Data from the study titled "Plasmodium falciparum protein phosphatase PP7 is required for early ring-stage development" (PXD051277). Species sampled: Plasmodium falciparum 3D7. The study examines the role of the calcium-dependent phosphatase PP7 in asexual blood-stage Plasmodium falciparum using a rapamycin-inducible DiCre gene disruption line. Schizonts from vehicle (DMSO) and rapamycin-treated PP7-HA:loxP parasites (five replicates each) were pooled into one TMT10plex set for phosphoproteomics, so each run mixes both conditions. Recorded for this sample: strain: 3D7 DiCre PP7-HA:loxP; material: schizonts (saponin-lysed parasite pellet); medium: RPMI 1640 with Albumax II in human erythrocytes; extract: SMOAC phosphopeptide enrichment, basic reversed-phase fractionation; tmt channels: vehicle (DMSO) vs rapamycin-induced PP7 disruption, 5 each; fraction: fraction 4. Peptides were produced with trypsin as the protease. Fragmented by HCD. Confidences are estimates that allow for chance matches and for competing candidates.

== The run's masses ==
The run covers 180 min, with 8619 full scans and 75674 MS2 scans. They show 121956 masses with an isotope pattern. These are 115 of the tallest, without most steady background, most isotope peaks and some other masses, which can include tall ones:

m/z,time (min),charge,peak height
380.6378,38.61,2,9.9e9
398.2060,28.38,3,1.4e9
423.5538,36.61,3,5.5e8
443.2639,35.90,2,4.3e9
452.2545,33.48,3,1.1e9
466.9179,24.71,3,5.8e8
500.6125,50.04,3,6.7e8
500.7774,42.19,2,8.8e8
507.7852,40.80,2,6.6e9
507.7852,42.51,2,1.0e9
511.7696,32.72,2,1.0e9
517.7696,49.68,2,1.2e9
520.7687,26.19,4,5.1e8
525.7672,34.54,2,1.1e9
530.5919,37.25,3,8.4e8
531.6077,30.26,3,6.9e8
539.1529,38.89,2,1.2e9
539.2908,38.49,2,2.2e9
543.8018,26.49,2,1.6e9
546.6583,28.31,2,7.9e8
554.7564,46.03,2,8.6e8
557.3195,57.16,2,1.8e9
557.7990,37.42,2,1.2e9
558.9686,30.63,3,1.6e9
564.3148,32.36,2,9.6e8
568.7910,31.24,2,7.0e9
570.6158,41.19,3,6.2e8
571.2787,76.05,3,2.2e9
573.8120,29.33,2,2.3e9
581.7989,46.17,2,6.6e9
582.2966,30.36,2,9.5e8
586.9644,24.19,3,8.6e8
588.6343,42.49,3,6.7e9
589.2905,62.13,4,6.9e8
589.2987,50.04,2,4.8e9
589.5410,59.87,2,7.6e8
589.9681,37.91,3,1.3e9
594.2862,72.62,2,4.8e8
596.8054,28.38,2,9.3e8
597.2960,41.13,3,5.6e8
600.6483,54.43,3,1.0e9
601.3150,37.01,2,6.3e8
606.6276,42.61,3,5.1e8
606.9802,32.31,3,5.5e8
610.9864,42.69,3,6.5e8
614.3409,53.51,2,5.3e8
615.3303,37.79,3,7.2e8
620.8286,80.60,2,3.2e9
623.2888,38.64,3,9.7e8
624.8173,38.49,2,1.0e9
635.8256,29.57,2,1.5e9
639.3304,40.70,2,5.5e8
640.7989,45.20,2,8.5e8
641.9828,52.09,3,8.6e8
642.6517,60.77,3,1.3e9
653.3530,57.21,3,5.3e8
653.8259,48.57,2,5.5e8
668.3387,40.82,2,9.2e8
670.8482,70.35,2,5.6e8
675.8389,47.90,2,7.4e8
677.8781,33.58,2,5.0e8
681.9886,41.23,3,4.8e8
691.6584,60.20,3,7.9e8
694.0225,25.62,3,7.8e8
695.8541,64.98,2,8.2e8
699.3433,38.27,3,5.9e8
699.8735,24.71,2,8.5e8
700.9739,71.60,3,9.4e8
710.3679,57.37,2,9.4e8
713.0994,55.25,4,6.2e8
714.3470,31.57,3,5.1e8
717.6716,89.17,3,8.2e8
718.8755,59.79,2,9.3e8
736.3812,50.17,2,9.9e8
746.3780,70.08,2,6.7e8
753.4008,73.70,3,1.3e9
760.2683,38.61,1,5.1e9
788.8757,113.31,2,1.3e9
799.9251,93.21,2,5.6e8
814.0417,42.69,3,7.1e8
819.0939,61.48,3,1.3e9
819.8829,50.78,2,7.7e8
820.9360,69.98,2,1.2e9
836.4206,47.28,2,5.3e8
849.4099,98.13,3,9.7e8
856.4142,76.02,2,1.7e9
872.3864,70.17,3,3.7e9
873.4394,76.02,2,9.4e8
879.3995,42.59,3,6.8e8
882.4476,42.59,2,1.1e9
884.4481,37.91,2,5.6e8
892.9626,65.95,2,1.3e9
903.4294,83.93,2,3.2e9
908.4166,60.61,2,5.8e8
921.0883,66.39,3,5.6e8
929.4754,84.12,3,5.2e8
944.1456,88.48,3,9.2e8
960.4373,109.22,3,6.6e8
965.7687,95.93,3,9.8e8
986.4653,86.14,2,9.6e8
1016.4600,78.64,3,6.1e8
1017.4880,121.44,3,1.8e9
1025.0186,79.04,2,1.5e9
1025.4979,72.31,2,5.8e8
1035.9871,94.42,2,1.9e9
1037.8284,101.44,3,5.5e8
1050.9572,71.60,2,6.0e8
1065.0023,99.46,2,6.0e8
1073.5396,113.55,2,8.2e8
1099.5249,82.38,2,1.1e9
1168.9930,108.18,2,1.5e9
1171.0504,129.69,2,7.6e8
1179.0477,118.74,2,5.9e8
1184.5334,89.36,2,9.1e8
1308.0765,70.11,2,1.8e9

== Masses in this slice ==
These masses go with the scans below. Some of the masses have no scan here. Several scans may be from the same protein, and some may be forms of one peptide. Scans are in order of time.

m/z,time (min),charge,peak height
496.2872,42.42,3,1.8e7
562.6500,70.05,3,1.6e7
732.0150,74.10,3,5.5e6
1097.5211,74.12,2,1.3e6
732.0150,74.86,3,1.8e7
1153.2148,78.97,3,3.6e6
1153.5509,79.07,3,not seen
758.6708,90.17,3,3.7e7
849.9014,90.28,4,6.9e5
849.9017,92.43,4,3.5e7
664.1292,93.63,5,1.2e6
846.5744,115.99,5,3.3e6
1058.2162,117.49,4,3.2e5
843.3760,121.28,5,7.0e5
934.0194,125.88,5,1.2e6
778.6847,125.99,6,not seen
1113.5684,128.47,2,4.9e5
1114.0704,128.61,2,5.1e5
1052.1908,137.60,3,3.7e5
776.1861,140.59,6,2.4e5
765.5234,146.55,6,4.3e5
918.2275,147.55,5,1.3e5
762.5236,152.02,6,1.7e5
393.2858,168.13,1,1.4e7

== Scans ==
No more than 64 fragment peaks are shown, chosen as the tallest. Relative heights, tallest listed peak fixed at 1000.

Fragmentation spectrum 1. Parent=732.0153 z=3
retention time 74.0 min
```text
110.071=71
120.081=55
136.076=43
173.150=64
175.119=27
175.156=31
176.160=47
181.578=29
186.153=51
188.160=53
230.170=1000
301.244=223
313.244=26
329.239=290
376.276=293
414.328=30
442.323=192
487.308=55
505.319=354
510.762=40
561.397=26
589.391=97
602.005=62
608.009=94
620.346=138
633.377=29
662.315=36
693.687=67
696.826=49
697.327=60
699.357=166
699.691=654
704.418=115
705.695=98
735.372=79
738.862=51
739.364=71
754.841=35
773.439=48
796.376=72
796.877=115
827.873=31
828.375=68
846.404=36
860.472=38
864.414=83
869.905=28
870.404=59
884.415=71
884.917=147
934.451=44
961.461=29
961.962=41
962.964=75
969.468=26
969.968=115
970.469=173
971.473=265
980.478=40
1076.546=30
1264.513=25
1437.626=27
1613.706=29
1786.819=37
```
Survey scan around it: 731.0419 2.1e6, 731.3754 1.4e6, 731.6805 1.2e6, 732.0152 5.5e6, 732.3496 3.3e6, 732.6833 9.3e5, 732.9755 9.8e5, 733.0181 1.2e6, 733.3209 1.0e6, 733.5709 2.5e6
Matched peaks:
mz,ion
376.276,y1
505.319,y2
620.346,y3
735.372,y4
864.414,y5
510.762,y6²⁺
662.315,y9²⁺
329.239,b1
442.323,b2
589.391,b3
704.418,b4
487.308,y2-H2O
846.404,y5-H2O
696.826,y10-H3PO4²⁺
827.873,y12-H3PO4²⁺
884.415,y13-H3PO4²⁺
773.439,b5-H3PO4
860.472,b6-H3PO4
1076.546,b8-H3PO4
738.862,b11-H3PO4²⁺
796.376,b12-H3PO4²⁺
301.244,a1
414.328,a2
561.397,a3
699.357,precursor-H3PO4³⁺
120.081,imm. F
230.170,cleaved tag
697.327,y10-H3PO4²⁺ iso1
739.364,b11-H3PO4²⁺ iso1
796.877,b12-H3PO4²⁺ iso1
884.917,y13-H3PO4²⁺ iso1
ID: [TMT6plex]-VLFDS[Phospho]SSEREDDEK[TMT6plex] (probable, 95%)
Source protein: ATP-dependent RNA helicase DDX60, putative (PF3D7_0903400, Q8I3B4)

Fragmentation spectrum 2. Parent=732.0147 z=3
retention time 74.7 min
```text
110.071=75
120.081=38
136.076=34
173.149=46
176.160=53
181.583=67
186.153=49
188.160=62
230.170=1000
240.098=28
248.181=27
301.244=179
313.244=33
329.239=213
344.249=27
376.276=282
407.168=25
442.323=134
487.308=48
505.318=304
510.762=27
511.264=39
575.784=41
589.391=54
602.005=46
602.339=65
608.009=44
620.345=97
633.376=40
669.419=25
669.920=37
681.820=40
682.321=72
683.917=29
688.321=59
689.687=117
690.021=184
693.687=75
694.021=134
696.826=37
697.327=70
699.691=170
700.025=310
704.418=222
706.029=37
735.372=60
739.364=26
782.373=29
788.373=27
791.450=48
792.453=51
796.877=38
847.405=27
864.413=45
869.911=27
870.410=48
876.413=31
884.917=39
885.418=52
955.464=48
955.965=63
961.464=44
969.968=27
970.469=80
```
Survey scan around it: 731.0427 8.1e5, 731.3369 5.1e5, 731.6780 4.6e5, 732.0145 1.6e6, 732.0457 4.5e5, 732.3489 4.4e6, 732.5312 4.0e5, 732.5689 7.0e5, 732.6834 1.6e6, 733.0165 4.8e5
Matched peaks:
mz,ion
376.276,y1
505.318,y2
620.345,y3
735.372,y4
864.413,y5
510.762,y6²⁺
329.239,b1
442.323,b2
589.391,b3
704.418,b4
791.450,b5
487.308,y2-H2O
602.339,y3-H2O
696.826,y10-H3PO4²⁺
301.244,a1
120.081,imm. F
230.170,cleaved tag
ID: [TMT6plex]-VLFDSSS[Phospho]EREDDEK[TMT6plex] (possible, 50%); else [TMT6plex]-VLFDSS[Phospho]SEREDDEK[TMT6plex] (possible, 50%)
Same sequence; the site is what is uncertain.
Source protein: ATP-dependent RNA helicase DDX60, putative (PF3D7_0903400, Q8I3B4)

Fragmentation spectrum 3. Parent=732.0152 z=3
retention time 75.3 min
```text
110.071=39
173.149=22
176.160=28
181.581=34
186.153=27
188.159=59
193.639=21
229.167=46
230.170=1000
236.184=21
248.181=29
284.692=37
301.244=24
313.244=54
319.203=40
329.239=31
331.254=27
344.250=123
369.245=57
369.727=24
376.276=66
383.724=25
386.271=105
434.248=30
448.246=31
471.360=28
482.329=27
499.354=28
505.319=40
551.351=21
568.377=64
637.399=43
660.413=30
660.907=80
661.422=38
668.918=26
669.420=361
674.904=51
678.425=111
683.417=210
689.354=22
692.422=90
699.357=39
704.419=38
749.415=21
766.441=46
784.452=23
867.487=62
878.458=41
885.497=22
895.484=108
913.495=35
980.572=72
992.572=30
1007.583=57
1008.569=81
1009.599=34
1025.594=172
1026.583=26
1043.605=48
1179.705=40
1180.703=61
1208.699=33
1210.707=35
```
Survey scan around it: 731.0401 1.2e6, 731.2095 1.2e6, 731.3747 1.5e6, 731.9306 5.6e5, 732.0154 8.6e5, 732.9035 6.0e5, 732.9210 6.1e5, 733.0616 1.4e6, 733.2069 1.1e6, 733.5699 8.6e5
Matched peaks:
mz,ion
376.276,y1
505.319,y2
329.239,b1
704.419,b4
301.244,a1
699.357,precursor-H3PO4³⁺
230.170,cleaved tag
ID: [TMT6plex]-VLFDS[Phospho]SSEREDDEK[TMT6plex] (possible, 45%); else [TMT6plex]-VLFDSS[Phospho]SEREDDEK[TMT6plex] (unlikely, 20%); else [TMT6plex]-VLFDSSS[Phospho]EREDDEK[TMT6plex] (unlikely, 20%)
Same sequence; the site is what is uncertain.
Source protein: ATP-dependent RNA helicase DDX60, putative (PF3D7_0903400, Q8I3B4)

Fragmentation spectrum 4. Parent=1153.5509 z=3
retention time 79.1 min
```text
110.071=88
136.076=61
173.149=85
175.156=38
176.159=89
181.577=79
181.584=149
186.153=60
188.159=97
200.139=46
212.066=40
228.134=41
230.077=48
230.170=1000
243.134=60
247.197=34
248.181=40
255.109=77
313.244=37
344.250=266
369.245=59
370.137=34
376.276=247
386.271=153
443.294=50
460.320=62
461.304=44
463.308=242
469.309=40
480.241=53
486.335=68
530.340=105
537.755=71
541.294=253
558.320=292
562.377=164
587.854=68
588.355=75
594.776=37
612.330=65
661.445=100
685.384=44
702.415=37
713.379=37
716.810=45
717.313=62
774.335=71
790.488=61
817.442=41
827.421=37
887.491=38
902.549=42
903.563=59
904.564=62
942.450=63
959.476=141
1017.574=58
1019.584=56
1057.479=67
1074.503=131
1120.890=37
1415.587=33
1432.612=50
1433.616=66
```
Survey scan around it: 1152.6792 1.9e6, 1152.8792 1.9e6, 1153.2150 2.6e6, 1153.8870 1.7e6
Matched peaks:
mz,ion
376.276,y1
463.308,y2
562.377,y3
661.445,y4
790.488,y5
903.563,y6
530.340,y7²⁺
587.854,y8²⁺
386.271,b1
443.294,b2
558.320,b3
959.476,b7
480.241,b7²⁺
1074.503,b8
537.755,b8²⁺
594.776,b9²⁺
1432.612,b11
716.810,b11²⁺
541.294,b3-NH3
612.330,b4-NH3
713.379,b5-NH3
827.421,b6-NH3
942.450,b7-NH3
1057.479,b8-NH3
1415.587,b11-NH3
200.139,internal NI-CO
228.134,internal NI
230.077,internal ND
243.134,internal LE
230.170,cleaved tag
588.355,y8²⁺ iso1
717.313,b11²⁺ iso1
904.564,y6 iso1
1433.616,b11 iso1
ID: [TMT6plex]-RGDATNDDNEDNIINS[Phospho]NDDRLEVVSK[TMT6plex] picked at isotope +2 (probable, 95%)
Source protein: ATP-dependent RNA helicase DDX60, putative (PF3D7_0903400, Q8I3B4)

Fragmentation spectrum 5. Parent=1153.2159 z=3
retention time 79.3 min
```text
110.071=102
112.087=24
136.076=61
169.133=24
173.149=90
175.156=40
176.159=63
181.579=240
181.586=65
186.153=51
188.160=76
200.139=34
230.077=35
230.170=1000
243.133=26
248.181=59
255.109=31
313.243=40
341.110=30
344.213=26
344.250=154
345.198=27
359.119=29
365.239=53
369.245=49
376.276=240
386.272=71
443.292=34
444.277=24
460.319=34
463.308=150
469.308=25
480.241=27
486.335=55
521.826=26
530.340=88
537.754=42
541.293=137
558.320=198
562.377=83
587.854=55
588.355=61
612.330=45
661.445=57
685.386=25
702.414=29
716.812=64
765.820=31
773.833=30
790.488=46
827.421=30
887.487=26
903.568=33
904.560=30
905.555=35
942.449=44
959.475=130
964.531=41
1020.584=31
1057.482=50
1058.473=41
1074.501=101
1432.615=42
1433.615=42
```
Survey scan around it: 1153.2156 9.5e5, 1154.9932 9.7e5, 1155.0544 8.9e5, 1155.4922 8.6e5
Matched peaks:
mz,ion
376.276,y1
463.308,y2
562.377,y3
661.445,y4
790.488,y5
903.568,y6
530.340,y7²⁺
587.854,y8²⁺
386.272,b1
443.292,b2
558.320,b3
959.475,b7
480.241,b7²⁺
1074.501,b8
537.754,b8²⁺
1432.615,b11
716.812,b11²⁺
773.833,b12²⁺
521.826,y7-NH3²⁺
541.293,b3-NH3
612.330,b4-NH3
827.421,b6-NH3
942.449,b7-NH3
1057.482,b8-NH3
341.110,internal DNE-H2O
359.119,internal DNE
112.087,imm. R-NH3
230.170,cleaved tag
588.355,y8²⁺ iso1
1433.615,b11 iso1
ID: [TMT6plex]-RGDATNDDNEDNIINS[Phospho]NDDRLEVVSK[TMT6plex] picked at isotope +1 (probable, 95%)
Source protein: ATP-dependent RNA helicase DDX60, putative (PF3D7_0903400, Q8I3B4)

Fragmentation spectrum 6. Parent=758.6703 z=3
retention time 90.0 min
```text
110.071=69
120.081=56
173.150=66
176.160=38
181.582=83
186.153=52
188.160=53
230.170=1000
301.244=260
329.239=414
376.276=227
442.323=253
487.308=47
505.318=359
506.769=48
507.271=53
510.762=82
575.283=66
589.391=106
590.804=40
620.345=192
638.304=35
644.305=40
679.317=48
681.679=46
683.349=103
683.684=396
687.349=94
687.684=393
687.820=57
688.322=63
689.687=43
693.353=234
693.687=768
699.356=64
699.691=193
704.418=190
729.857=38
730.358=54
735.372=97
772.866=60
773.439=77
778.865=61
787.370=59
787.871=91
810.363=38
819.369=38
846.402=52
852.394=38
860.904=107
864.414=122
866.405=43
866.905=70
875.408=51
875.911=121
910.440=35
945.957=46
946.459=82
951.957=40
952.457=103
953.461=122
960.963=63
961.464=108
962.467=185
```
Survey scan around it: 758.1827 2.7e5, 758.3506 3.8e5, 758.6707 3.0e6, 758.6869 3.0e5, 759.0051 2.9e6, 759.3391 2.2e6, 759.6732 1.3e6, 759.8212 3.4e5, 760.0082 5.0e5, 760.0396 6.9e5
Matched peaks:
mz,ion
376.276,y1
505.318,y2
620.345,y3
735.372,y4
864.414,y5
510.762,y6²⁺
575.283,y7²⁺
329.239,b1
442.323,b2
589.391,b3
704.418,b4
487.308,y2-H2O
846.402,y5-H2O
773.439,b5-H3PO4
301.244,a1
120.081,imm. F
230.170,cleaved tag
ID: [TMT6plex]-VLFDS[Phospho]SS[Phospho]EREDDEK[TMT6plex] (possible, 50%); else [TMT6plex]-VLFDS[Phospho]S[Phospho]SEREDDEK[TMT6plex] (unlikely, 35%); else [TMT6plex]-VLFDSS[Phospho]S[Phospho]EREDDEK[TMT6plex] (unlikely, 10%)
Same sequence; the site is what is uncertain.
Source protein: ATP-dependent RNA helicase DDX60, putative (PF3D7_0903400, Q8I3B4)

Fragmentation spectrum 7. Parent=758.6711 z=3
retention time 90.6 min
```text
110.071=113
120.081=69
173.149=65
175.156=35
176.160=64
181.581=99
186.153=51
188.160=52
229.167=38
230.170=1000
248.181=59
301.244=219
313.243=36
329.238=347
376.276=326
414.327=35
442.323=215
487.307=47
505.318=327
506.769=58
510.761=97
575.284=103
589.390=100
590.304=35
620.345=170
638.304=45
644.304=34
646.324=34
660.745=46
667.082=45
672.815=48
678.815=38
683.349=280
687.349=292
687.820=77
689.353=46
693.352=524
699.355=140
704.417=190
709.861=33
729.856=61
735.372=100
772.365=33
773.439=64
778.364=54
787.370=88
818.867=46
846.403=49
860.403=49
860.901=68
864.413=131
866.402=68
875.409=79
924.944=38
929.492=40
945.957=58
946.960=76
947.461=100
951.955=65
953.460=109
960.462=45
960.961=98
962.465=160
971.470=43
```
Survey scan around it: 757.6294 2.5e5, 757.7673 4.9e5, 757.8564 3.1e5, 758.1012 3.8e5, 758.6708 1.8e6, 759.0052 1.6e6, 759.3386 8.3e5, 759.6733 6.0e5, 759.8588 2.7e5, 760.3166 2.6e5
Matched peaks:
mz,ion
376.276,y1
505.318,y2
620.345,y3
735.372,y4
864.413,y5
510.761,y6²⁺
575.284,y7²⁺
329.238,b1
442.323,b2
589.390,b3
704.417,b4
487.307,y2-H2O
846.403,y5-H2O
773.439,b5-H3PO4
301.244,a1
414.327,a2
120.081,imm. F
230.170,cleaved tag
ID: [TMT6plex]-VLFDS[Phospho]SS[Phospho]EREDDEK[TMT6plex] (possible, 45%); else [TMT6plex]-VLFDS[Phospho]S[Phospho]SEREDDEK[TMT6plex] (unlikely, 35%); else [TMT6plex]-VLFDSS[Phospho]S[Phospho]EREDDEK[TMT6plex] (unlikely, 15%)
Same sequence; the site is what is uncertain.
Source protein: ATP-dependent RNA helicase DDX60, putative (PF3D7_0903400, Q8I3B4)

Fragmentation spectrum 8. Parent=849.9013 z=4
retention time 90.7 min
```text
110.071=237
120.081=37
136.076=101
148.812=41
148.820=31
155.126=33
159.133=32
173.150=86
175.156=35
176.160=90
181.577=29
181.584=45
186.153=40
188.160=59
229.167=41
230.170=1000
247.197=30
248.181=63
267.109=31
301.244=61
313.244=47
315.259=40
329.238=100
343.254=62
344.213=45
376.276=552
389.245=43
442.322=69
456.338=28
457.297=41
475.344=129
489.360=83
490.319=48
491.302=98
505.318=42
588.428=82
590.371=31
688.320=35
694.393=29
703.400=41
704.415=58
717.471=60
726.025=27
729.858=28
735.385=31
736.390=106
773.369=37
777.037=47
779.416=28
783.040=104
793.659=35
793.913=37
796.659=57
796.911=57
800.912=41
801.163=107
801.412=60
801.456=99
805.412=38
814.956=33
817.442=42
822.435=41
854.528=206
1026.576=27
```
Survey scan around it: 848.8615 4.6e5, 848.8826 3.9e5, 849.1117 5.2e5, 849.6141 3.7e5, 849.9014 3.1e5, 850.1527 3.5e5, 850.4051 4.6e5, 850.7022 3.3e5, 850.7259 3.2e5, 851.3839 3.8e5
Matched peaks:
mz,ion
376.276,y1
475.344,y2
588.428,y3
717.471,y4
854.528,y5
1026.576,y7
329.238,b1
442.322,b2
704.415,b4
301.244,a1
110.071,imm. H
120.081,imm. F
230.170,cleaved tag
ID: [TMT6plex]-VLFDS[Phospho]S[Phospho]SEREDDEK[TMT6plex]DGDHEIVK[TMT6plex] (unlikely, 35%); else [TMT6plex]-VLFDS[Phospho]SS[Phospho]EREDDEK[TMT6plex]DGDHEIVK[TMT6plex] (unlikely, 30%); else [TMT6plex]-VLFDSS[Phospho]S[Phospho]EREDDEK[TMT6plex]DGDHEIVK[TMT6plex] (unlikely, 25%)
Same sequence; the site is what is uncertain.
Source protein: ATP-dependent RNA helicase DDX60, putative (PF3D7_0903400, Q8I3B4)

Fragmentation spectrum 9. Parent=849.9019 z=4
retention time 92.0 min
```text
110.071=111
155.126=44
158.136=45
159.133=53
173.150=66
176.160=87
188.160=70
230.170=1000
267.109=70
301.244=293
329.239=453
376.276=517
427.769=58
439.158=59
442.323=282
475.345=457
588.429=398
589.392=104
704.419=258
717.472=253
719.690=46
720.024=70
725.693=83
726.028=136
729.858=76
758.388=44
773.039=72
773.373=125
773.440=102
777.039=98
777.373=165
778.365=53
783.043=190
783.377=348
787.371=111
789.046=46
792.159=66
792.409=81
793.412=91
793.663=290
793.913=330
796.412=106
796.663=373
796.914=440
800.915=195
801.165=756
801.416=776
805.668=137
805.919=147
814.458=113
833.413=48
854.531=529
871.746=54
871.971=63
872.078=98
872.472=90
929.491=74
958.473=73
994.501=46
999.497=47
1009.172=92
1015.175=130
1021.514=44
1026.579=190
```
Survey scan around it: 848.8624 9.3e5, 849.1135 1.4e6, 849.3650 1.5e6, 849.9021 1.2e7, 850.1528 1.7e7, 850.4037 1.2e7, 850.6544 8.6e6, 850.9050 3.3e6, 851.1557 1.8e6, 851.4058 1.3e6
Matched peaks:
mz,ion
376.276,y1
475.345,y2
588.429,y3
717.472,y4
854.531,y5
427.769,y5²⁺
1026.579,y7
814.458,y10²⁺
871.971,y11²⁺
929.491,y12²⁺
329.239,b1
442.323,b2
589.392,b3
704.419,b4
773.440,b5-H3PO4
301.244,a1
439.158,internal GDHE
110.071,imm. H
230.170,cleaved tag
872.472,y11²⁺ iso1
ID: [TMT6plex]-VLFDS[Phospho]S[Phospho]SEREDDEK[TMT6plex]DGDHEIVK[TMT6plex] (possible, 40%); else [TMT6plex]-VLFDS[Phospho]SS[Phospho]EREDDEK[TMT6plex]DGDHEIVK[TMT6plex] (possible, 40%); else [TMT6plex]-VLFDSS[Phospho]S[Phospho]EREDDEK[TMT6plex]DGDHEIVK[TMT6plex] (unlikely, 15%)
Same sequence; the site is what is uncertain.
Source protein: ATP-dependent RNA helicase DDX60, putative (PF3D7_0903400, Q8I3B4)

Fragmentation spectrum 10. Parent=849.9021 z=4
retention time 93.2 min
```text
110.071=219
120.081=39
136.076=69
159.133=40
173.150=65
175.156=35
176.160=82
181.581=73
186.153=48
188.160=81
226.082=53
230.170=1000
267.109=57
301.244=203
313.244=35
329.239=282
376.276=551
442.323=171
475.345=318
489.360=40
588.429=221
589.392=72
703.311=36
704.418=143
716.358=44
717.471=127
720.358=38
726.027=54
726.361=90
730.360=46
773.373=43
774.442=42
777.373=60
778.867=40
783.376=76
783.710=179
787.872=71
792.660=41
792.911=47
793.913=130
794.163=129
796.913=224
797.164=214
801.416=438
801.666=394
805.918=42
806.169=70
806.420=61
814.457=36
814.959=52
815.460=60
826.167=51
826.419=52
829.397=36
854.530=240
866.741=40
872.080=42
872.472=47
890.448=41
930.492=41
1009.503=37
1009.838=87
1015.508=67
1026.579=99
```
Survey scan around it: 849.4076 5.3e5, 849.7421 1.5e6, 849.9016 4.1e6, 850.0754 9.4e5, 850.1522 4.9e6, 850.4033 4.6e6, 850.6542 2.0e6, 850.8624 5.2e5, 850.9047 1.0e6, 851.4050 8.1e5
Matched peaks:
mz,ion
376.276,y1
475.345,y2
588.429,y3
717.471,y4
854.530,y5
1026.579,y7
814.457,y10²⁺
329.239,b1
442.323,b2
589.392,b3
704.418,b4
301.244,a1
110.071,imm. H
120.081,imm. F
230.170,cleaved tag
814.959,y10²⁺ iso1
815.460,y10²⁺ iso2
ID: [TMT6plex]-VLFDS[Phospho]S[Phospho]SEREDDEK[TMT6plex]DGDHEIVK[TMT6plex] (unlikely, 35%); else [TMT6plex]-VLFDS[Phospho]SS[Phospho]EREDDEK[TMT6plex]DGDHEIVK[TMT6plex] (unlikely, 30%); else [TMT6plex]-VLFDSS[Phospho]S[Phospho]EREDDEK[TMT6plex]DGDHEIVK[TMT6plex] (unlikely, 30%)
Same sequence; the site is what is uncertain.
Source protein: ATP-dependent RNA helicase DDX60, putative (PF3D7_0903400, Q8I3B4)

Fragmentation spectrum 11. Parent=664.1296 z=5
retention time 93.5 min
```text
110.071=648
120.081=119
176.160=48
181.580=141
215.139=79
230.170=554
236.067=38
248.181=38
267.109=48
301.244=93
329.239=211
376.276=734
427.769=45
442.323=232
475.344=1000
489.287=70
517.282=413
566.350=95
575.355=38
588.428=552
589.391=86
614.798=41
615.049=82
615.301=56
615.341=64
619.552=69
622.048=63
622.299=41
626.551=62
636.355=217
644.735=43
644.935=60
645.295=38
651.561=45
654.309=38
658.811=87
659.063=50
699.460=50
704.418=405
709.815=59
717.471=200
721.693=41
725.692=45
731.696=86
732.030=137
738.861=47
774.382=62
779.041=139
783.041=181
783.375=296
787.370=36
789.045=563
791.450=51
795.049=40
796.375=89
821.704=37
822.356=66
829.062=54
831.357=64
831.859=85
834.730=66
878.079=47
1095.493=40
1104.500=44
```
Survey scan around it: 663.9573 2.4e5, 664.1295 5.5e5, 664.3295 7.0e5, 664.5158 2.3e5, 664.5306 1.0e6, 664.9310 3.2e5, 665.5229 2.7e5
Compared with scan 1, the neutral mass is about 1122.59 Da heavier. Recurring here: scan 1's b1, b2, b3, b4 and y1.
Matched peaks:
mz,ion
376.276,y1
475.344,y2
588.428,y3
717.471,y4
427.769,y5²⁺
329.239,b1
442.323,b2
589.391,b3
704.418,b4
791.450,b5
821.704,b17³⁺
699.460,y4-H2O
738.861,b11-H3PO4²⁺
796.375,b12-H3PO4²⁺
301.244,a1
267.109,internal HE
110.071,imm. H
120.081,imm. F
230.170,cleaved tag
ID: [TMT6plex]-VLFDSS[Phospho]SEREDDEK[TMT6plex]DGDHEIVK[TMT6plex] (possible, 60%); else [TMT6plex]-VLFDSSS[Phospho]EREDDEK[TMT6plex]DGDHEIVK[TMT6plex] (possible, 40%)
Same sequence; the site is what is uncertain.
Source protein: ATP-dependent RNA helicase DDX60, putative (PF3D7_0903400, Q8I3B4)

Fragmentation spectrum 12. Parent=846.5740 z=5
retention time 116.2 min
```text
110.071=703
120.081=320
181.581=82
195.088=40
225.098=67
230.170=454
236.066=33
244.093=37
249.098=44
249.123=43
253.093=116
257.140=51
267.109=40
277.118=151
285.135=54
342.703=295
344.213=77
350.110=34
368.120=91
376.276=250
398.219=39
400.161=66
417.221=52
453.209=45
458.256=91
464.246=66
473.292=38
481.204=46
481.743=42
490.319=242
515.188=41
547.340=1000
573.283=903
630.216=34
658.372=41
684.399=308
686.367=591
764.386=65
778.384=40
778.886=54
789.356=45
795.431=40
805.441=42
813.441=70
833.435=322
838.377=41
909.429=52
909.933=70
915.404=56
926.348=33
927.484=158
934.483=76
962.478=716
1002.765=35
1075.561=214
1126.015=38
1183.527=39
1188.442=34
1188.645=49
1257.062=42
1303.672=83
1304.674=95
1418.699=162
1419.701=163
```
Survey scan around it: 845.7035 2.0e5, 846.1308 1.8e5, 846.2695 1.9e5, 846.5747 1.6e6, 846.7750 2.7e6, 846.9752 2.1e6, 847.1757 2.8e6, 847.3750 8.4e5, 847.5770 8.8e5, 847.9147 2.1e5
Matched peaks:
mz,ion
376.276,y1
490.319,y2
547.340,y3
684.399,y4
342.703,y4²⁺
813.441,y5
927.484,y6
464.246,y6²⁺
344.213,b1
458.256,b2
573.283,b3
686.367,b4
833.435,b5
962.478,b6
1075.561,b7
1188.645,b8
1303.672,b9
1418.699,b10
778.384,b11²⁺
909.429,b13²⁺
473.292,y2-NH3
795.431,y5-H2O
398.219,y5-H2O²⁺
658.372,a4
805.441,a5
934.483,a6
195.088,internal HG
225.098,internal DH-CO
244.093,internal NE
249.098,internal EH-H2O
249.123,internal FE-CO
253.093,internal DH
257.140,internal HF-CO
267.109,internal EH
277.118,internal FE
285.135,internal HF
368.120,internal DDH
400.161,internal DHF
481.204,internal LDDH
515.188,internal DDHF
110.071,imm. H
120.081,imm. F
230.170,cleaved tag
778.886,b11²⁺ iso1
909.933,b13²⁺ iso1
1304.674,b9 iso1
1419.701,b10 iso1
ID: [TMT6plex]-NNDIFEILDDHFDEDS[Phospho]DRPEDM[Oxidation]NSINEHGNK[TMT6plex] (possible, 55%); else [TMT6plex]-NNDIFEILDDHFDEDSDRPEDM[Oxidation]NS[Phospho]INEHGNK[TMT6plex] (possible, 45%)
Same sequence; the site is what is uncertain.
Source protein: ATP-dependent RNA helicase DDX60, putative (PF3D7_0903400, Q8I3B4)

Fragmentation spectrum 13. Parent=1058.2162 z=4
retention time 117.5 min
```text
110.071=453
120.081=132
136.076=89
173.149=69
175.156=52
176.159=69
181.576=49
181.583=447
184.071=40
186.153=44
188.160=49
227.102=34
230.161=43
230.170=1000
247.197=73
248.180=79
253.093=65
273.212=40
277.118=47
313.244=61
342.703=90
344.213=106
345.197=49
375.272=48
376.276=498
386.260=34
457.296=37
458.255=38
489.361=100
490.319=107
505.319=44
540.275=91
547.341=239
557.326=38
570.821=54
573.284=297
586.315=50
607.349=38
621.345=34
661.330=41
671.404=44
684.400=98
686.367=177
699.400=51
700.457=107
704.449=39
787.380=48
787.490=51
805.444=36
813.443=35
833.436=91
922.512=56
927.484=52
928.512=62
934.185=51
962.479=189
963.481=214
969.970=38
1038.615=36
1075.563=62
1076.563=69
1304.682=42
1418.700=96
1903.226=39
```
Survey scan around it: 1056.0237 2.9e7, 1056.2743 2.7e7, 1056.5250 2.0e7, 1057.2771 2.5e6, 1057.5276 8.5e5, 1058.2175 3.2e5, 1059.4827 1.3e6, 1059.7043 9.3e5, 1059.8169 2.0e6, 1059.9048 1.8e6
Matched peaks:
mz,ion
376.276,y1
490.319,y2
547.341,y3
684.400,y4
342.703,y4²⁺
813.443,y5
927.484,y6
344.213,b1
458.255,b2
573.284,b3
686.367,b4
833.436,b5
962.479,b6
1075.563,b7
1418.700,b10
805.444,a5
227.102,internal PE
253.093,internal DH
277.118,internal FE
110.071,imm. H
120.081,imm. F
230.170,cleaved tag
963.481,b6 iso1
1076.563,b7 iso1
ID: [TMT6plex]-NNDIFEILDDHFDEDS[Phospho]DRPEDM[Oxidation]NSINEHGNK[TMT6plex] picked at isotope +1 (possible, 55%); else [TMT6plex]-NNDIFEILDDHFDEDSDRPEDM[Oxidation]NS[Phospho]INEHGNK[TMT6plex] picked at isotope +1 (unlikely, 30%)
Same sequence; the site is what is uncertain.
Source protein: ATP-dependent RNA helicase DDX60, putative (PF3D7_0903400, Q8I3B4)

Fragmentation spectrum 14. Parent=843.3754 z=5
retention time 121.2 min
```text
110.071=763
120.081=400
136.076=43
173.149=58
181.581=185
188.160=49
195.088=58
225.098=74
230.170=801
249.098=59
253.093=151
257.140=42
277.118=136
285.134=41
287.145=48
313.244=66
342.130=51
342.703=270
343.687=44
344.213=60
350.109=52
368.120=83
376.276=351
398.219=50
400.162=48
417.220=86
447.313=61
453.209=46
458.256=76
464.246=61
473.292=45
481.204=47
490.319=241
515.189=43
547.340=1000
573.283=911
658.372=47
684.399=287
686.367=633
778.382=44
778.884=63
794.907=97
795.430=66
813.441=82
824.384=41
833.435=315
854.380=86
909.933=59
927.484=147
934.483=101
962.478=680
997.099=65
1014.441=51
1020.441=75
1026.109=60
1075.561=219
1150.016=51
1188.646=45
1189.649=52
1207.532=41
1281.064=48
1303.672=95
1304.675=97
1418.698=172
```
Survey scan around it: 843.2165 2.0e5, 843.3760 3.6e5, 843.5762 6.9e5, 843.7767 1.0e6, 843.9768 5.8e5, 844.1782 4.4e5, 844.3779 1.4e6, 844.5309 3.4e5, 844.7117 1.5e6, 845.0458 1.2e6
Matched peaks:
mz,ion
376.276,y1
490.319,y2
547.340,y3
684.399,y4
342.703,y4²⁺
813.441,y5
927.484,y6
464.246,y6²⁺
344.213,b1
458.256,b2
573.283,b3
686.367,b4
833.435,b5
962.478,b6
1075.561,b7
1188.646,b8
1303.672,b9
1418.698,b10
778.382,b11²⁺
473.292,y2-NH3
795.430,y5-H2O
398.219,y5-H2O²⁺
658.372,a4
934.483,a6
195.088,internal HG
225.098,internal DH-CO
253.093,internal DH
257.140,internal HF-CO
277.118,internal FE
285.134,internal HF
342.130,internal PED
368.120,internal DDH
400.162,internal DHF
481.204,internal LDDH
515.189,internal DDHF
110.071,imm. H
120.081,imm. F
230.170,cleaved tag
778.884,b11²⁺ iso1
1189.649,b8 iso1
1304.675,b9 iso1
ID: [TMT6plex]-NNDIFEILDDHFDEDS[Phospho]DRPEDMNSINEHGNK[TMT6plex] (likely, 70%); else [TMT6plex]-NNDIFEILDDHFDEDSDRPEDMNS[Phospho]INEHGNK[TMT6plex] (unlikely, 30%)
Same sequence; the site is what is uncertain.
Source protein: ATP-dependent RNA helicase DDX60, putative (PF3D7_0903400, Q8I3B4)

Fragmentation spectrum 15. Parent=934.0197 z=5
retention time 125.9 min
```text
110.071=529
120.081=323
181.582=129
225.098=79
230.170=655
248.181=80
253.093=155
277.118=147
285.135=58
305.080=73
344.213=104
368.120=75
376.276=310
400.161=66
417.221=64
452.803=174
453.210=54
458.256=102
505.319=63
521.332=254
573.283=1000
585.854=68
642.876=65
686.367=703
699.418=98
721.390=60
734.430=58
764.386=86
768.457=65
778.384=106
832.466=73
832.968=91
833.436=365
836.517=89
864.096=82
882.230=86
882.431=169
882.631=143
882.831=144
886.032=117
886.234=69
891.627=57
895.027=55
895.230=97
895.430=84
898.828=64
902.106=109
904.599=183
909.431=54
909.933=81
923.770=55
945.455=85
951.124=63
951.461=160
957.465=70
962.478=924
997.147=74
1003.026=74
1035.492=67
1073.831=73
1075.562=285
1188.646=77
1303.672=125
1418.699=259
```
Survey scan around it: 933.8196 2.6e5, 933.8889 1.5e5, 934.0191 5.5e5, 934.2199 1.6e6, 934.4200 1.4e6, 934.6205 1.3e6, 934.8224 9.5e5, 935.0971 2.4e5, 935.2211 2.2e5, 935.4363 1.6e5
Matched peaks:
mz,ion
376.276,y1
904.599,y4
452.803,y4²⁺
521.332,y5²⁺
585.854,y6²⁺
642.876,y7²⁺
699.418,y8²⁺
1035.492,y13²⁺
344.213,b1
458.256,b2
573.283,b3
686.367,b4
833.436,b5
962.478,b6
1075.562,b7
1188.646,b8
1303.672,b9
1418.699,b10
778.384,b11²⁺
909.431,b13²⁺
945.455,b6-NH3
225.098,internal DH-CO
253.093,internal DH
277.118,internal FE
285.135,internal HF
368.120,internal DDH
400.161,internal DHF
110.071,imm. H
120.081,imm. F
230.170,cleaved tag
909.933,b13²⁺ iso1
ID: [TMT6plex]-NNDIFEILDDHFDEDS[Phospho]DRPEDM[Oxidation]NS[Phospho]INEHGNK[TMT6plex]K[TMT6plex] (confident, 99%)
Source protein: ATP-dependent RNA helicase DDX60, putative (PF3D7_0903400, Q8I3B4)

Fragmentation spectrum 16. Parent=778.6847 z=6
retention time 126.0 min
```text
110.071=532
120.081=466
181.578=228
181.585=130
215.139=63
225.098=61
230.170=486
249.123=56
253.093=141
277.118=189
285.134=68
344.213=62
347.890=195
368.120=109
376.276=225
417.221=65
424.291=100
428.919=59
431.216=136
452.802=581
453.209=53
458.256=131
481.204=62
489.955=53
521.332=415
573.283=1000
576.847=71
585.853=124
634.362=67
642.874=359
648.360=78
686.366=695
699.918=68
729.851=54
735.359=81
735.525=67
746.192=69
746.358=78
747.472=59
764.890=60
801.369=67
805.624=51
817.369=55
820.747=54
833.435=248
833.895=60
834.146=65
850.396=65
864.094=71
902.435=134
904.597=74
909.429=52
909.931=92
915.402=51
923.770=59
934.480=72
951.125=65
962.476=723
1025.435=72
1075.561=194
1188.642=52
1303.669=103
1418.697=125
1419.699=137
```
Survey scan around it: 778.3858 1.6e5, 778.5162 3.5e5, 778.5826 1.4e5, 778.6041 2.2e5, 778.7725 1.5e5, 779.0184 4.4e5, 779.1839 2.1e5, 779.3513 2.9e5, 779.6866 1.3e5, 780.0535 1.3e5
Matched peaks:
mz,ion
376.276,y1
424.291,y3²⁺
904.597,y4
452.802,y4²⁺
521.332,y5²⁺
347.890,y5³⁺
585.853,y6²⁺
642.874,y7²⁺
428.919,y7³⁺
344.213,b1
458.256,b2
573.283,b3
686.366,b4
833.435,b5
962.476,b6
1075.561,b7
1188.642,b8
1303.669,b9
1418.697,b10
909.429,b13²⁺
576.847,y6-H2O²⁺
634.362,y7-NH3²⁺
934.480,a6
225.098,internal DH-CO
249.123,internal FE-CO
253.093,internal DH
277.118,internal FE
285.134,internal HF
368.120,internal DDH
481.204,internal LDDH
110.071,imm. H
120.081,imm. F
230.170,cleaved tag
909.931,b13²⁺ iso1
1419.699,b10 iso1
ID: [TMT6plex]-NNDIFEILDDHFDEDS[Phospho]DRPEDM[Oxidation]NS[Phospho]INEHGNK[TMT6plex]K[TMT6plex] picked at isotope +1 (probable, 90%)
Source protein: ATP-dependent RNA helicase DDX60, putative (PF3D7_0903400, Q8I3B4)

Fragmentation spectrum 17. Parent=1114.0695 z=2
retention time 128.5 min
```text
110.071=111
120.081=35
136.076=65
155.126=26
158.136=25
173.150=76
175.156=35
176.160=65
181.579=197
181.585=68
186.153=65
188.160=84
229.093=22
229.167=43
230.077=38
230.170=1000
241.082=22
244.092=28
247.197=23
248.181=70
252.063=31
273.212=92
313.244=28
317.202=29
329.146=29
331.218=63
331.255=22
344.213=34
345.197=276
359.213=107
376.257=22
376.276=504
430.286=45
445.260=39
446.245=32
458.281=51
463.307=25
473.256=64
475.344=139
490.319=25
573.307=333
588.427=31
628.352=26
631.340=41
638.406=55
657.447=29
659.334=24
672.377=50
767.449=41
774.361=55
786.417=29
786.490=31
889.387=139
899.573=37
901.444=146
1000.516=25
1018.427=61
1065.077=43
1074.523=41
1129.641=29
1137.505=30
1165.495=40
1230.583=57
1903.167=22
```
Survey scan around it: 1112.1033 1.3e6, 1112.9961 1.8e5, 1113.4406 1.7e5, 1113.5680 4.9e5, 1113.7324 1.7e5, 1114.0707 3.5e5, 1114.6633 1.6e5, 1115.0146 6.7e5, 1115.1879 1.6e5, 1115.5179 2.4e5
Matched peaks:
mz,ion
376.276,y1
475.344,y2
588.427,y3
345.197,b1
458.281,b2
573.307,b3
672.377,b4
786.417,b5
901.444,b6
1000.516,b7
657.447,y4-H3PO4
786.490,y5-H3PO4
899.573,y6-H3PO4
317.202,a1
430.286,a2
329.146,internal DVN
230.170,cleaved tag
ID: [TMT6plex]-DIDVNDVNDLES[Phospho]IVK[TMT6plex] picked at isotope +1 (probable, 90%); else [TMT6plex]-DIDVNDVN[Deamidated]DLES[Phospho]IVK[TMT6plex] (unlikely, 10%)
Either deamidation, or the instrument picked a heavier isotope.
Source protein: ATP-dependent RNA helicase DDX60, putative (PF3D7_0903400, Q8I3B4)

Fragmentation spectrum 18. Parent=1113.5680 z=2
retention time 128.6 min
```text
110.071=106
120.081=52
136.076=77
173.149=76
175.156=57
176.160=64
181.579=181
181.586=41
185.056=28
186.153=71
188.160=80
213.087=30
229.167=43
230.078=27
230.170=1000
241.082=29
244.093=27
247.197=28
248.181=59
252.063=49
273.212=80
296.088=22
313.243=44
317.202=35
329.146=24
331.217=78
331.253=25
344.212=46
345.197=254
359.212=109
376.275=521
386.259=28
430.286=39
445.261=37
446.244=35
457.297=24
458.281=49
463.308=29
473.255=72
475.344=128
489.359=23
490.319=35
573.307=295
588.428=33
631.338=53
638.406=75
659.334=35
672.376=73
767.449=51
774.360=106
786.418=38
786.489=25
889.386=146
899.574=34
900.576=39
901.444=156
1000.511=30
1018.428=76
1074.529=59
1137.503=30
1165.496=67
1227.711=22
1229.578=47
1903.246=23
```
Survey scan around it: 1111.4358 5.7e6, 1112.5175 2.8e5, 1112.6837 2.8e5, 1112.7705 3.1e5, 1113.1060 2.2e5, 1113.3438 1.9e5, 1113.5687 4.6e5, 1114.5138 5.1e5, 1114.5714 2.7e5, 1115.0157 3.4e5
Matched peaks:
mz,ion
376.275,y1
475.344,y2
588.428,y3
345.197,b1
458.281,b2
573.307,b3
672.376,b4
786.418,b5
901.444,b6
1000.511,b7
1229.578,b9
786.489,y5-H3PO4
899.574,y6-H3PO4
1227.711,y9-H3PO4
317.202,a1
430.286,a2
329.146,internal DVN
230.170,cleaved tag
ID: [TMT6plex]-DIDVNDVNDLES[Phospho]IVK[TMT6plex] (confident, 99%)
Source protein: ATP-dependent RNA helicase DDX60, putative (PF3D7_0903400, Q8I3B4)

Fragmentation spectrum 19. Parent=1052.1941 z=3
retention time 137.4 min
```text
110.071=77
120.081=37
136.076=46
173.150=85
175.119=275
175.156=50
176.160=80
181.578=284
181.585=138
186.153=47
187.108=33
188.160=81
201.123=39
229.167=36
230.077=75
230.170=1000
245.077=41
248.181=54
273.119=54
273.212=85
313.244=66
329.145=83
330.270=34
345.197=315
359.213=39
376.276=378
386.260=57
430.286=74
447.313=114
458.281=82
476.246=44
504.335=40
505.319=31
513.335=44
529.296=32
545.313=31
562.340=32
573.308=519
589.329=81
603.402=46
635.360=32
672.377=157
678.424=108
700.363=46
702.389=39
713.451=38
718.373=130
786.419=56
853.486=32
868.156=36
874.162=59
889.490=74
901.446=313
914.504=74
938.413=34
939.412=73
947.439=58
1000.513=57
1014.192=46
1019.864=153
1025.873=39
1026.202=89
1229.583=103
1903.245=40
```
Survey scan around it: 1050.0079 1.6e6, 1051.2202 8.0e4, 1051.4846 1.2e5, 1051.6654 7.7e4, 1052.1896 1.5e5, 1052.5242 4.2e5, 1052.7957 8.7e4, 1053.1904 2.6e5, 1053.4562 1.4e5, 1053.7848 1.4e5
Compared with scan 18, the neutral mass is about 928.44 Da heavier. Shared peaks include that scan's b1, b2, b3, b4, b5, b6, b7 and b9.
Matched peaks:
mz,ion
175.119,y1
476.246,y4
589.329,y5
718.373,y6
947.439,y8
702.389,y10²⁺
345.197,b1
458.281,b2
573.308,b3
672.377,b4
786.419,b5
901.446,b6
1000.513,b7
1229.583,b9
273.119,y2-NH3
700.363,y6-H2O
914.504,y14-H3PO4²⁺
430.286,a2
545.313,a3
329.145,internal DVN
230.170,cleaved tag
ID: [TMT6plex]-DIDVNDVNDLES[Phospho]IVK[TMT6plex]NDEISVDR (confident, 99%)
Source protein: ATP-dependent RNA helicase DDX60, putative (PF3D7_0903400, Q8I3B4)

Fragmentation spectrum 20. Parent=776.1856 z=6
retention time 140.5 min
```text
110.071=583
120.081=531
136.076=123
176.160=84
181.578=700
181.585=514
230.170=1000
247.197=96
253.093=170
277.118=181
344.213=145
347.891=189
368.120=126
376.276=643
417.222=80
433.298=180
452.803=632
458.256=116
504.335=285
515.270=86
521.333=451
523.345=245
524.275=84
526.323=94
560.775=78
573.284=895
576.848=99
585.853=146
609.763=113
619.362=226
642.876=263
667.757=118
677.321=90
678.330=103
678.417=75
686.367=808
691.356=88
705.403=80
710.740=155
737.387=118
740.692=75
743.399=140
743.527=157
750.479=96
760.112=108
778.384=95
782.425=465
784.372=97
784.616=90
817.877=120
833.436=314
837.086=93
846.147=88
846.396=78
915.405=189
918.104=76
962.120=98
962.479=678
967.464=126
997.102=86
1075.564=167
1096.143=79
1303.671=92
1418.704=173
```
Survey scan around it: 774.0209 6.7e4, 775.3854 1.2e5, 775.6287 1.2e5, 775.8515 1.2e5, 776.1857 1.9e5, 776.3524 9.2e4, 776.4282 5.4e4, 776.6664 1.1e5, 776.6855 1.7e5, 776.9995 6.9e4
Matched peaks:
mz,ion
376.276,y1
452.803,y4²⁺
521.333,y5²⁺
347.891,y5³⁺
585.853,y6²⁺
642.876,y7²⁺
344.213,b1
458.256,b2
573.284,b3
686.367,b4
833.436,b5
962.479,b6
1075.564,b7
1303.671,b9
1418.704,b10
778.384,b11²⁺
576.848,y6-H2O²⁺
253.093,internal DH
277.118,internal FE
368.120,internal DDH
110.071,imm. H
120.081,imm. F
230.170,cleaved tag
ID: [TMT6plex]-NNDIFEILDDHFDEDS[Phospho]DRPEDMNS[Phospho]INEHGNK[TMT6plex]K[TMT6plex] picked at isotope +2 (probable, 85%)
Source protein: ATP-dependent RNA helicase DDX60, putative (PF3D7_0903400, Q8I3B4)

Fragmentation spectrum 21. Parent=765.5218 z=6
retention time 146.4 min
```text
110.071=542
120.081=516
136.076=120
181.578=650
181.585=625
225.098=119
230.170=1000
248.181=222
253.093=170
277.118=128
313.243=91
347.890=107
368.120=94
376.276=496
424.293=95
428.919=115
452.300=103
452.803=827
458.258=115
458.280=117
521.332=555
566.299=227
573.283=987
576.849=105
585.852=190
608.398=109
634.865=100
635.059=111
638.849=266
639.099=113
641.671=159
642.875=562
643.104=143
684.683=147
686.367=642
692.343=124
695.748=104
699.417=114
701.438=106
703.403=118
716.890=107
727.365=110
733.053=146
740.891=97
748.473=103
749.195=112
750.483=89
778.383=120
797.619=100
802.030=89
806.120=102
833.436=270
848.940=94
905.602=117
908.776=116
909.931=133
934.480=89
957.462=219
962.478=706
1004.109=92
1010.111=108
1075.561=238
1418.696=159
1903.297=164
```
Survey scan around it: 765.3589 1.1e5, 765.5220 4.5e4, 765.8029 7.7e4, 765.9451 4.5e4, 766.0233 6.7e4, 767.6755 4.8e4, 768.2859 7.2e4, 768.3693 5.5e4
Matched peaks:
mz,ion
376.276,y1
424.293,y3²⁺
452.803,y4²⁺
521.332,y5²⁺
347.890,y5³⁺
585.852,y6²⁺
642.875,y7²⁺
428.919,y7³⁺
699.417,y8²⁺
458.258,b2
573.283,b3
686.367,b4
833.436,b5
962.478,b6
1075.561,b7
1418.696,b10
778.383,b11²⁺
576.849,y6-H2O²⁺
934.480,a6
225.098,internal DH-CO
253.093,internal DH
277.118,internal FE
368.120,internal DDH
110.071,imm. H
120.081,imm. F
230.170,cleaved tag
ID: [TMT6plex]-NNDIFEILDDHFDEDS[Phospho]DRPEDM[Oxidation]NSINEHGNK[TMT6plex]K[TMT6plex] picked at isotope +2 (unlikely, 30%); else [TMT6plex]-NNDIFEILDDHFDEDS[Phospho]DRPEDM[Oxidation]N[Deamidated]SINEHGNK[TMT6plex]K[TMT6plex] picked at isotope +1 (unlikely, 25%); else [TMT6plex]-NNDIFEILDDHFDEDSDRPEDM[Oxidation]NS[Phospho]INEHGNK[TMT6plex]K[TMT6plex] picked at isotope +2 (unlikely, 20%); else [TMT6plex]-NNDIFEILDDHFDEDS[Phospho]DRPEDM[Oxidation]NSIN[Deamidated]EHGNK[TMT6plex]K[TMT6plex] picked at isotope +1 (unlikely, 10%)
Source protein: ATP-dependent RNA helicase DDX60, putative (PF3D7_0903400, Q8I3B4)

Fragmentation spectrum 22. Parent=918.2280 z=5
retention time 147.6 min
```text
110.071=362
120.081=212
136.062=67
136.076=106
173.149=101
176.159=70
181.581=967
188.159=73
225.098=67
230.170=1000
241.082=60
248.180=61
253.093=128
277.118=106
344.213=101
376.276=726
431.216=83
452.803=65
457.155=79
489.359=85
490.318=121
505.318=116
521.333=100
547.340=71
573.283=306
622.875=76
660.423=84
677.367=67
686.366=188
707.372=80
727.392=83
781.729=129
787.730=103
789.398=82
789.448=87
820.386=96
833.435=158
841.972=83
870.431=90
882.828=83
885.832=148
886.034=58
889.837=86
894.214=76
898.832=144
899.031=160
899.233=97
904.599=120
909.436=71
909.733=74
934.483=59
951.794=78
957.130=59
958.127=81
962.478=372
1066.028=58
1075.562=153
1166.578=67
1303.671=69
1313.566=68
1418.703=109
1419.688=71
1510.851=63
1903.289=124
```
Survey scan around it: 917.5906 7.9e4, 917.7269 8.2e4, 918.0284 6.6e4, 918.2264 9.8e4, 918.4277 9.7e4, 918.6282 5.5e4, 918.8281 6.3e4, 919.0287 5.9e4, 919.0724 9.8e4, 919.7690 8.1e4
Matched peaks:
mz,ion
376.276,y1
904.599,y4
452.803,y4²⁺
521.333,y5²⁺
344.213,b1
573.283,b3
686.366,b4
833.435,b5
962.478,b6
1075.562,b7
1303.671,b9
1418.703,b10
909.436,b13²⁺
934.483,a6
110.071,imm. H
120.081,imm. F
230.170,cleaved tag
ID: [TMT6plex]-NNDIFEILDDHFDEDS[Phospho]DRPEDM[Oxidation]NSINEHGNK[TMT6plex]K[TMT6plex] picked at isotope +1 (possible, 55%); else [TMT6plex]-NNDIFEILDDHFDEDSDRPEDM[Oxidation]NS[Phospho]INEHGNK[TMT6plex]K[TMT6plex] picked at isotope +1 (unlikely, 30%)
Same sequence; the site is what is uncertain.
Source protein: ATP-dependent RNA helicase DDX60, putative (PF3D7_0903400, Q8I3B4)

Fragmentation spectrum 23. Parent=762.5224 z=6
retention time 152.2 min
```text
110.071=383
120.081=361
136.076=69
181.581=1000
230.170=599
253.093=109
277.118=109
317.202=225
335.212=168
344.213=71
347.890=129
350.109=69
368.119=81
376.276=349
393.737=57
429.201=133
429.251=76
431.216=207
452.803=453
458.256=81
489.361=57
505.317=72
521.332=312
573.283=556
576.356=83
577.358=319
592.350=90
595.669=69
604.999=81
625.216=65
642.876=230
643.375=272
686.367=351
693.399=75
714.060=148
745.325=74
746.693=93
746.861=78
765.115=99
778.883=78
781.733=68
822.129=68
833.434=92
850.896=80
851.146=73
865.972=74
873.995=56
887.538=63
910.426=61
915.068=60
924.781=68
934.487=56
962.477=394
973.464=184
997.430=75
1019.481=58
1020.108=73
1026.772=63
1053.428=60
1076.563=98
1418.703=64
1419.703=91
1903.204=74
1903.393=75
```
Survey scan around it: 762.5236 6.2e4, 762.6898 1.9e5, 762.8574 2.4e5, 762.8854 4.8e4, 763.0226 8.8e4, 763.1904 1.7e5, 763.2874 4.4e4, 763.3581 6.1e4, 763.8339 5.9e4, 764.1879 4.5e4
Against scan 15, this peptide measures about 95.97 Da lighter. The peaks in common include that scan's b4, b5, b6, b10, y1, y4²⁺, y5²⁺ and y7²⁺.
Matched peaks:
mz,ion
376.276,y1
452.803,y4²⁺
521.332,y5²⁺
347.890,y5³⁺
642.876,y7²⁺
344.213,b1
458.256,b2
573.283,b3
686.367,b4
833.434,b5
962.477,b6
1418.703,b10
934.487,a6
368.119,internal DDH
110.071,imm. H
120.081,imm. F
230.170,cleaved tag
643.375,y7²⁺ iso1
1419.703,b10 iso1
ID: [TMT6plex]-NNDIFEILDDHFDEDS[Phospho]DRPEDMNSINEHGNK[TMT6plex]K[TMT6plex] (possible, 60%); else [TMT6plex]-NNDIFEILDDHFDEDSDRPEDMNS[Phospho]INEHGNK[TMT6plex]K[TMT6plex] (unlikely, 30%)
Same sequence; the site is what is uncertain.
Source protein: ATP-dependent RNA helicase DDX60, putative (PF3D7_0903400, Q8I3B4)

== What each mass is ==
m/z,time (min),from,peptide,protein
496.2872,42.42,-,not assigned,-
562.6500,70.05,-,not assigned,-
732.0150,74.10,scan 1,[TMT6plex]-VLFDS[Phospho]SSEREDDEK[TMT6plex],"ATP-dependent RNA helicase DDX60, putative (Q8I3B4)"
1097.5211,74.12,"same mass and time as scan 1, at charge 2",[TMT6plex]-VLFDS[Phospho]SSEREDDEK[TMT6plex],"ATP-dependent RNA helicase DDX60, putative (Q8I3B4)"
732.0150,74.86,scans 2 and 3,[TMT6plex]-VLFDSSS[Phospho]EREDDEK[TMT6plex] (site uncertain),"ATP-dependent RNA helicase DDX60, putative (Q8I3B4)"
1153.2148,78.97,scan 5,[TMT6plex]-RGDATNDDNEDNIINS[Phospho]NDDRLEVVSK[TMT6plex] picked at isotope +1,"ATP-dependent RNA helicase DDX60, putative (Q8I3B4)"
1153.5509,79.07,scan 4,[TMT6plex]-RGDATNDDNEDNIINS[Phospho]NDDRLEVVSK[TMT6plex] picked at isotope +2,"ATP-dependent RNA helicase DDX60, putative (Q8I3B4)"
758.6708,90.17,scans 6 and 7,[TMT6plex]-VLFDS[Phospho]SS[Phospho]EREDDEK[TMT6plex] (site uncertain),"ATP-dependent RNA helicase DDX60, putative (Q8I3B4)"
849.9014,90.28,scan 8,[TMT6plex]-VLFDS[Phospho]S[Phospho]SEREDDEK[TMT6plex]DGDHEIVK[TMT6plex] (site uncertain),"ATP-dependent RNA helicase DDX60, putative (Q8I3B4)"
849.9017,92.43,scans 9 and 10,[TMT6plex]-VLFDS[Phospho]S[Phospho]SEREDDEK[TMT6plex]DGDHEIVK[TMT6plex] (site uncertain),"ATP-dependent RNA helicase DDX60, putative (Q8I3B4)"
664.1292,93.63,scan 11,[TMT6plex]-VLFDSS[Phospho]SEREDDEK[TMT6plex]DGDHEIVK[TMT6plex] (site uncertain),"ATP-dependent RNA helicase DDX60, putative (Q8I3B4)"
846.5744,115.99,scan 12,[TMT6plex]-NNDIFEILDDHFDEDS[Phospho]DRPEDM[Oxidation]NSINEHGNK[TMT6plex] (site uncertain),"ATP-dependent RNA helicase DDX60, putative (Q8I3B4)"
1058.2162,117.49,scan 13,[TMT6plex]-NNDIFEILDDHFDEDS[Phospho]DRPEDM[Oxidation]NSINEHGNK[TMT6plex] picked at isotope +1 (site uncertain),"ATP-dependent RNA helicase DDX60, putative (Q8I3B4)"
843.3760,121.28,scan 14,[TMT6plex]-NNDIFEILDDHFDEDS[Phospho]DRPEDMNSINEHGNK[TMT6plex] (site uncertain),"ATP-dependent RNA helicase DDX60, putative (Q8I3B4)"
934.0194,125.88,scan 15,[TMT6plex]-NNDIFEILDDHFDEDS[Phospho]DRPEDM[Oxidation]NS[Phospho]INEHGNK[TMT6plex]K[TMT6plex],"ATP-dependent RNA helicase DDX60, putative (Q8I3B4)"
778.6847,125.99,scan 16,[TMT6plex]-NNDIFEILDDHFDEDS[Phospho]DRPEDM[Oxidation]NS[Phospho]INEHGNK[TMT6plex]K[TMT6plex] picked at isotope +1,"ATP-dependent RNA helicase DDX60, putative (Q8I3B4)"
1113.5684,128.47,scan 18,[TMT6plex]-DIDVNDVNDLES[Phospho]IVK[TMT6plex],"ATP-dependent RNA helicase DDX60, putative (Q8I3B4)"
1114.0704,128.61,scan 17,[TMT6plex]-DIDVNDVNDLES[Phospho]IVK[TMT6plex] picked at isotope +1,"ATP-dependent RNA helicase DDX60, putative (Q8I3B4)"
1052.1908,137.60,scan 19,[TMT6plex]-DIDVNDVNDLES[Phospho]IVK[TMT6plex]NDEISVDR,"ATP-dependent RNA helicase DDX60, putative (Q8I3B4)"
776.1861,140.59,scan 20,[TMT6plex]-NNDIFEILDDHFDEDS[Phospho]DRPEDMNS[Phospho]INEHGNK[TMT6plex]K[TMT6plex] picked at isotope +2,"ATP-dependent RNA helicase DDX60, putative (Q8I3B4)"
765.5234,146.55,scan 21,[TMT6plex]-NNDIFEILDDHFDEDS[Phospho]DRPEDM[Oxidation]NSINEHGNK[TMT6plex]K[TMT6plex] picked at isotope +2 (modification uncertain),"ATP-dependent RNA helicase DDX60, putative (Q8I3B4)"
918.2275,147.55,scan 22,[TMT6plex]-NNDIFEILDDHFDEDS[Phospho]DRPEDM[Oxidation]NSINEHGNK[TMT6plex]K[TMT6plex] picked at isotope +1 (site uncertain),"ATP-dependent RNA helicase DDX60, putative (Q8I3B4)"
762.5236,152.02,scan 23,[TMT6plex]-NNDIFEILDDHFDEDS[Phospho]DRPEDMNSINEHGNK[TMT6plex]K[TMT6plex] (site uncertain),"ATP-dependent RNA helicase DDX60, putative (Q8I3B4)"
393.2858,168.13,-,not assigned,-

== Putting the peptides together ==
- Scans 1, 2, 3, 4, 5, 6, 7, 8, 9, 10, 11, 12, 13, 14, 15, 16, 17, 18, 19, 20, 21, 22 and 23: 7 peptides of ATP-dependent RNA helicase DDX60, putative (PF3D7_0903400, Q8I3B4). These scans cover residues 41-63, 613-638, 819-840 and 883-914 of its 2536 residues.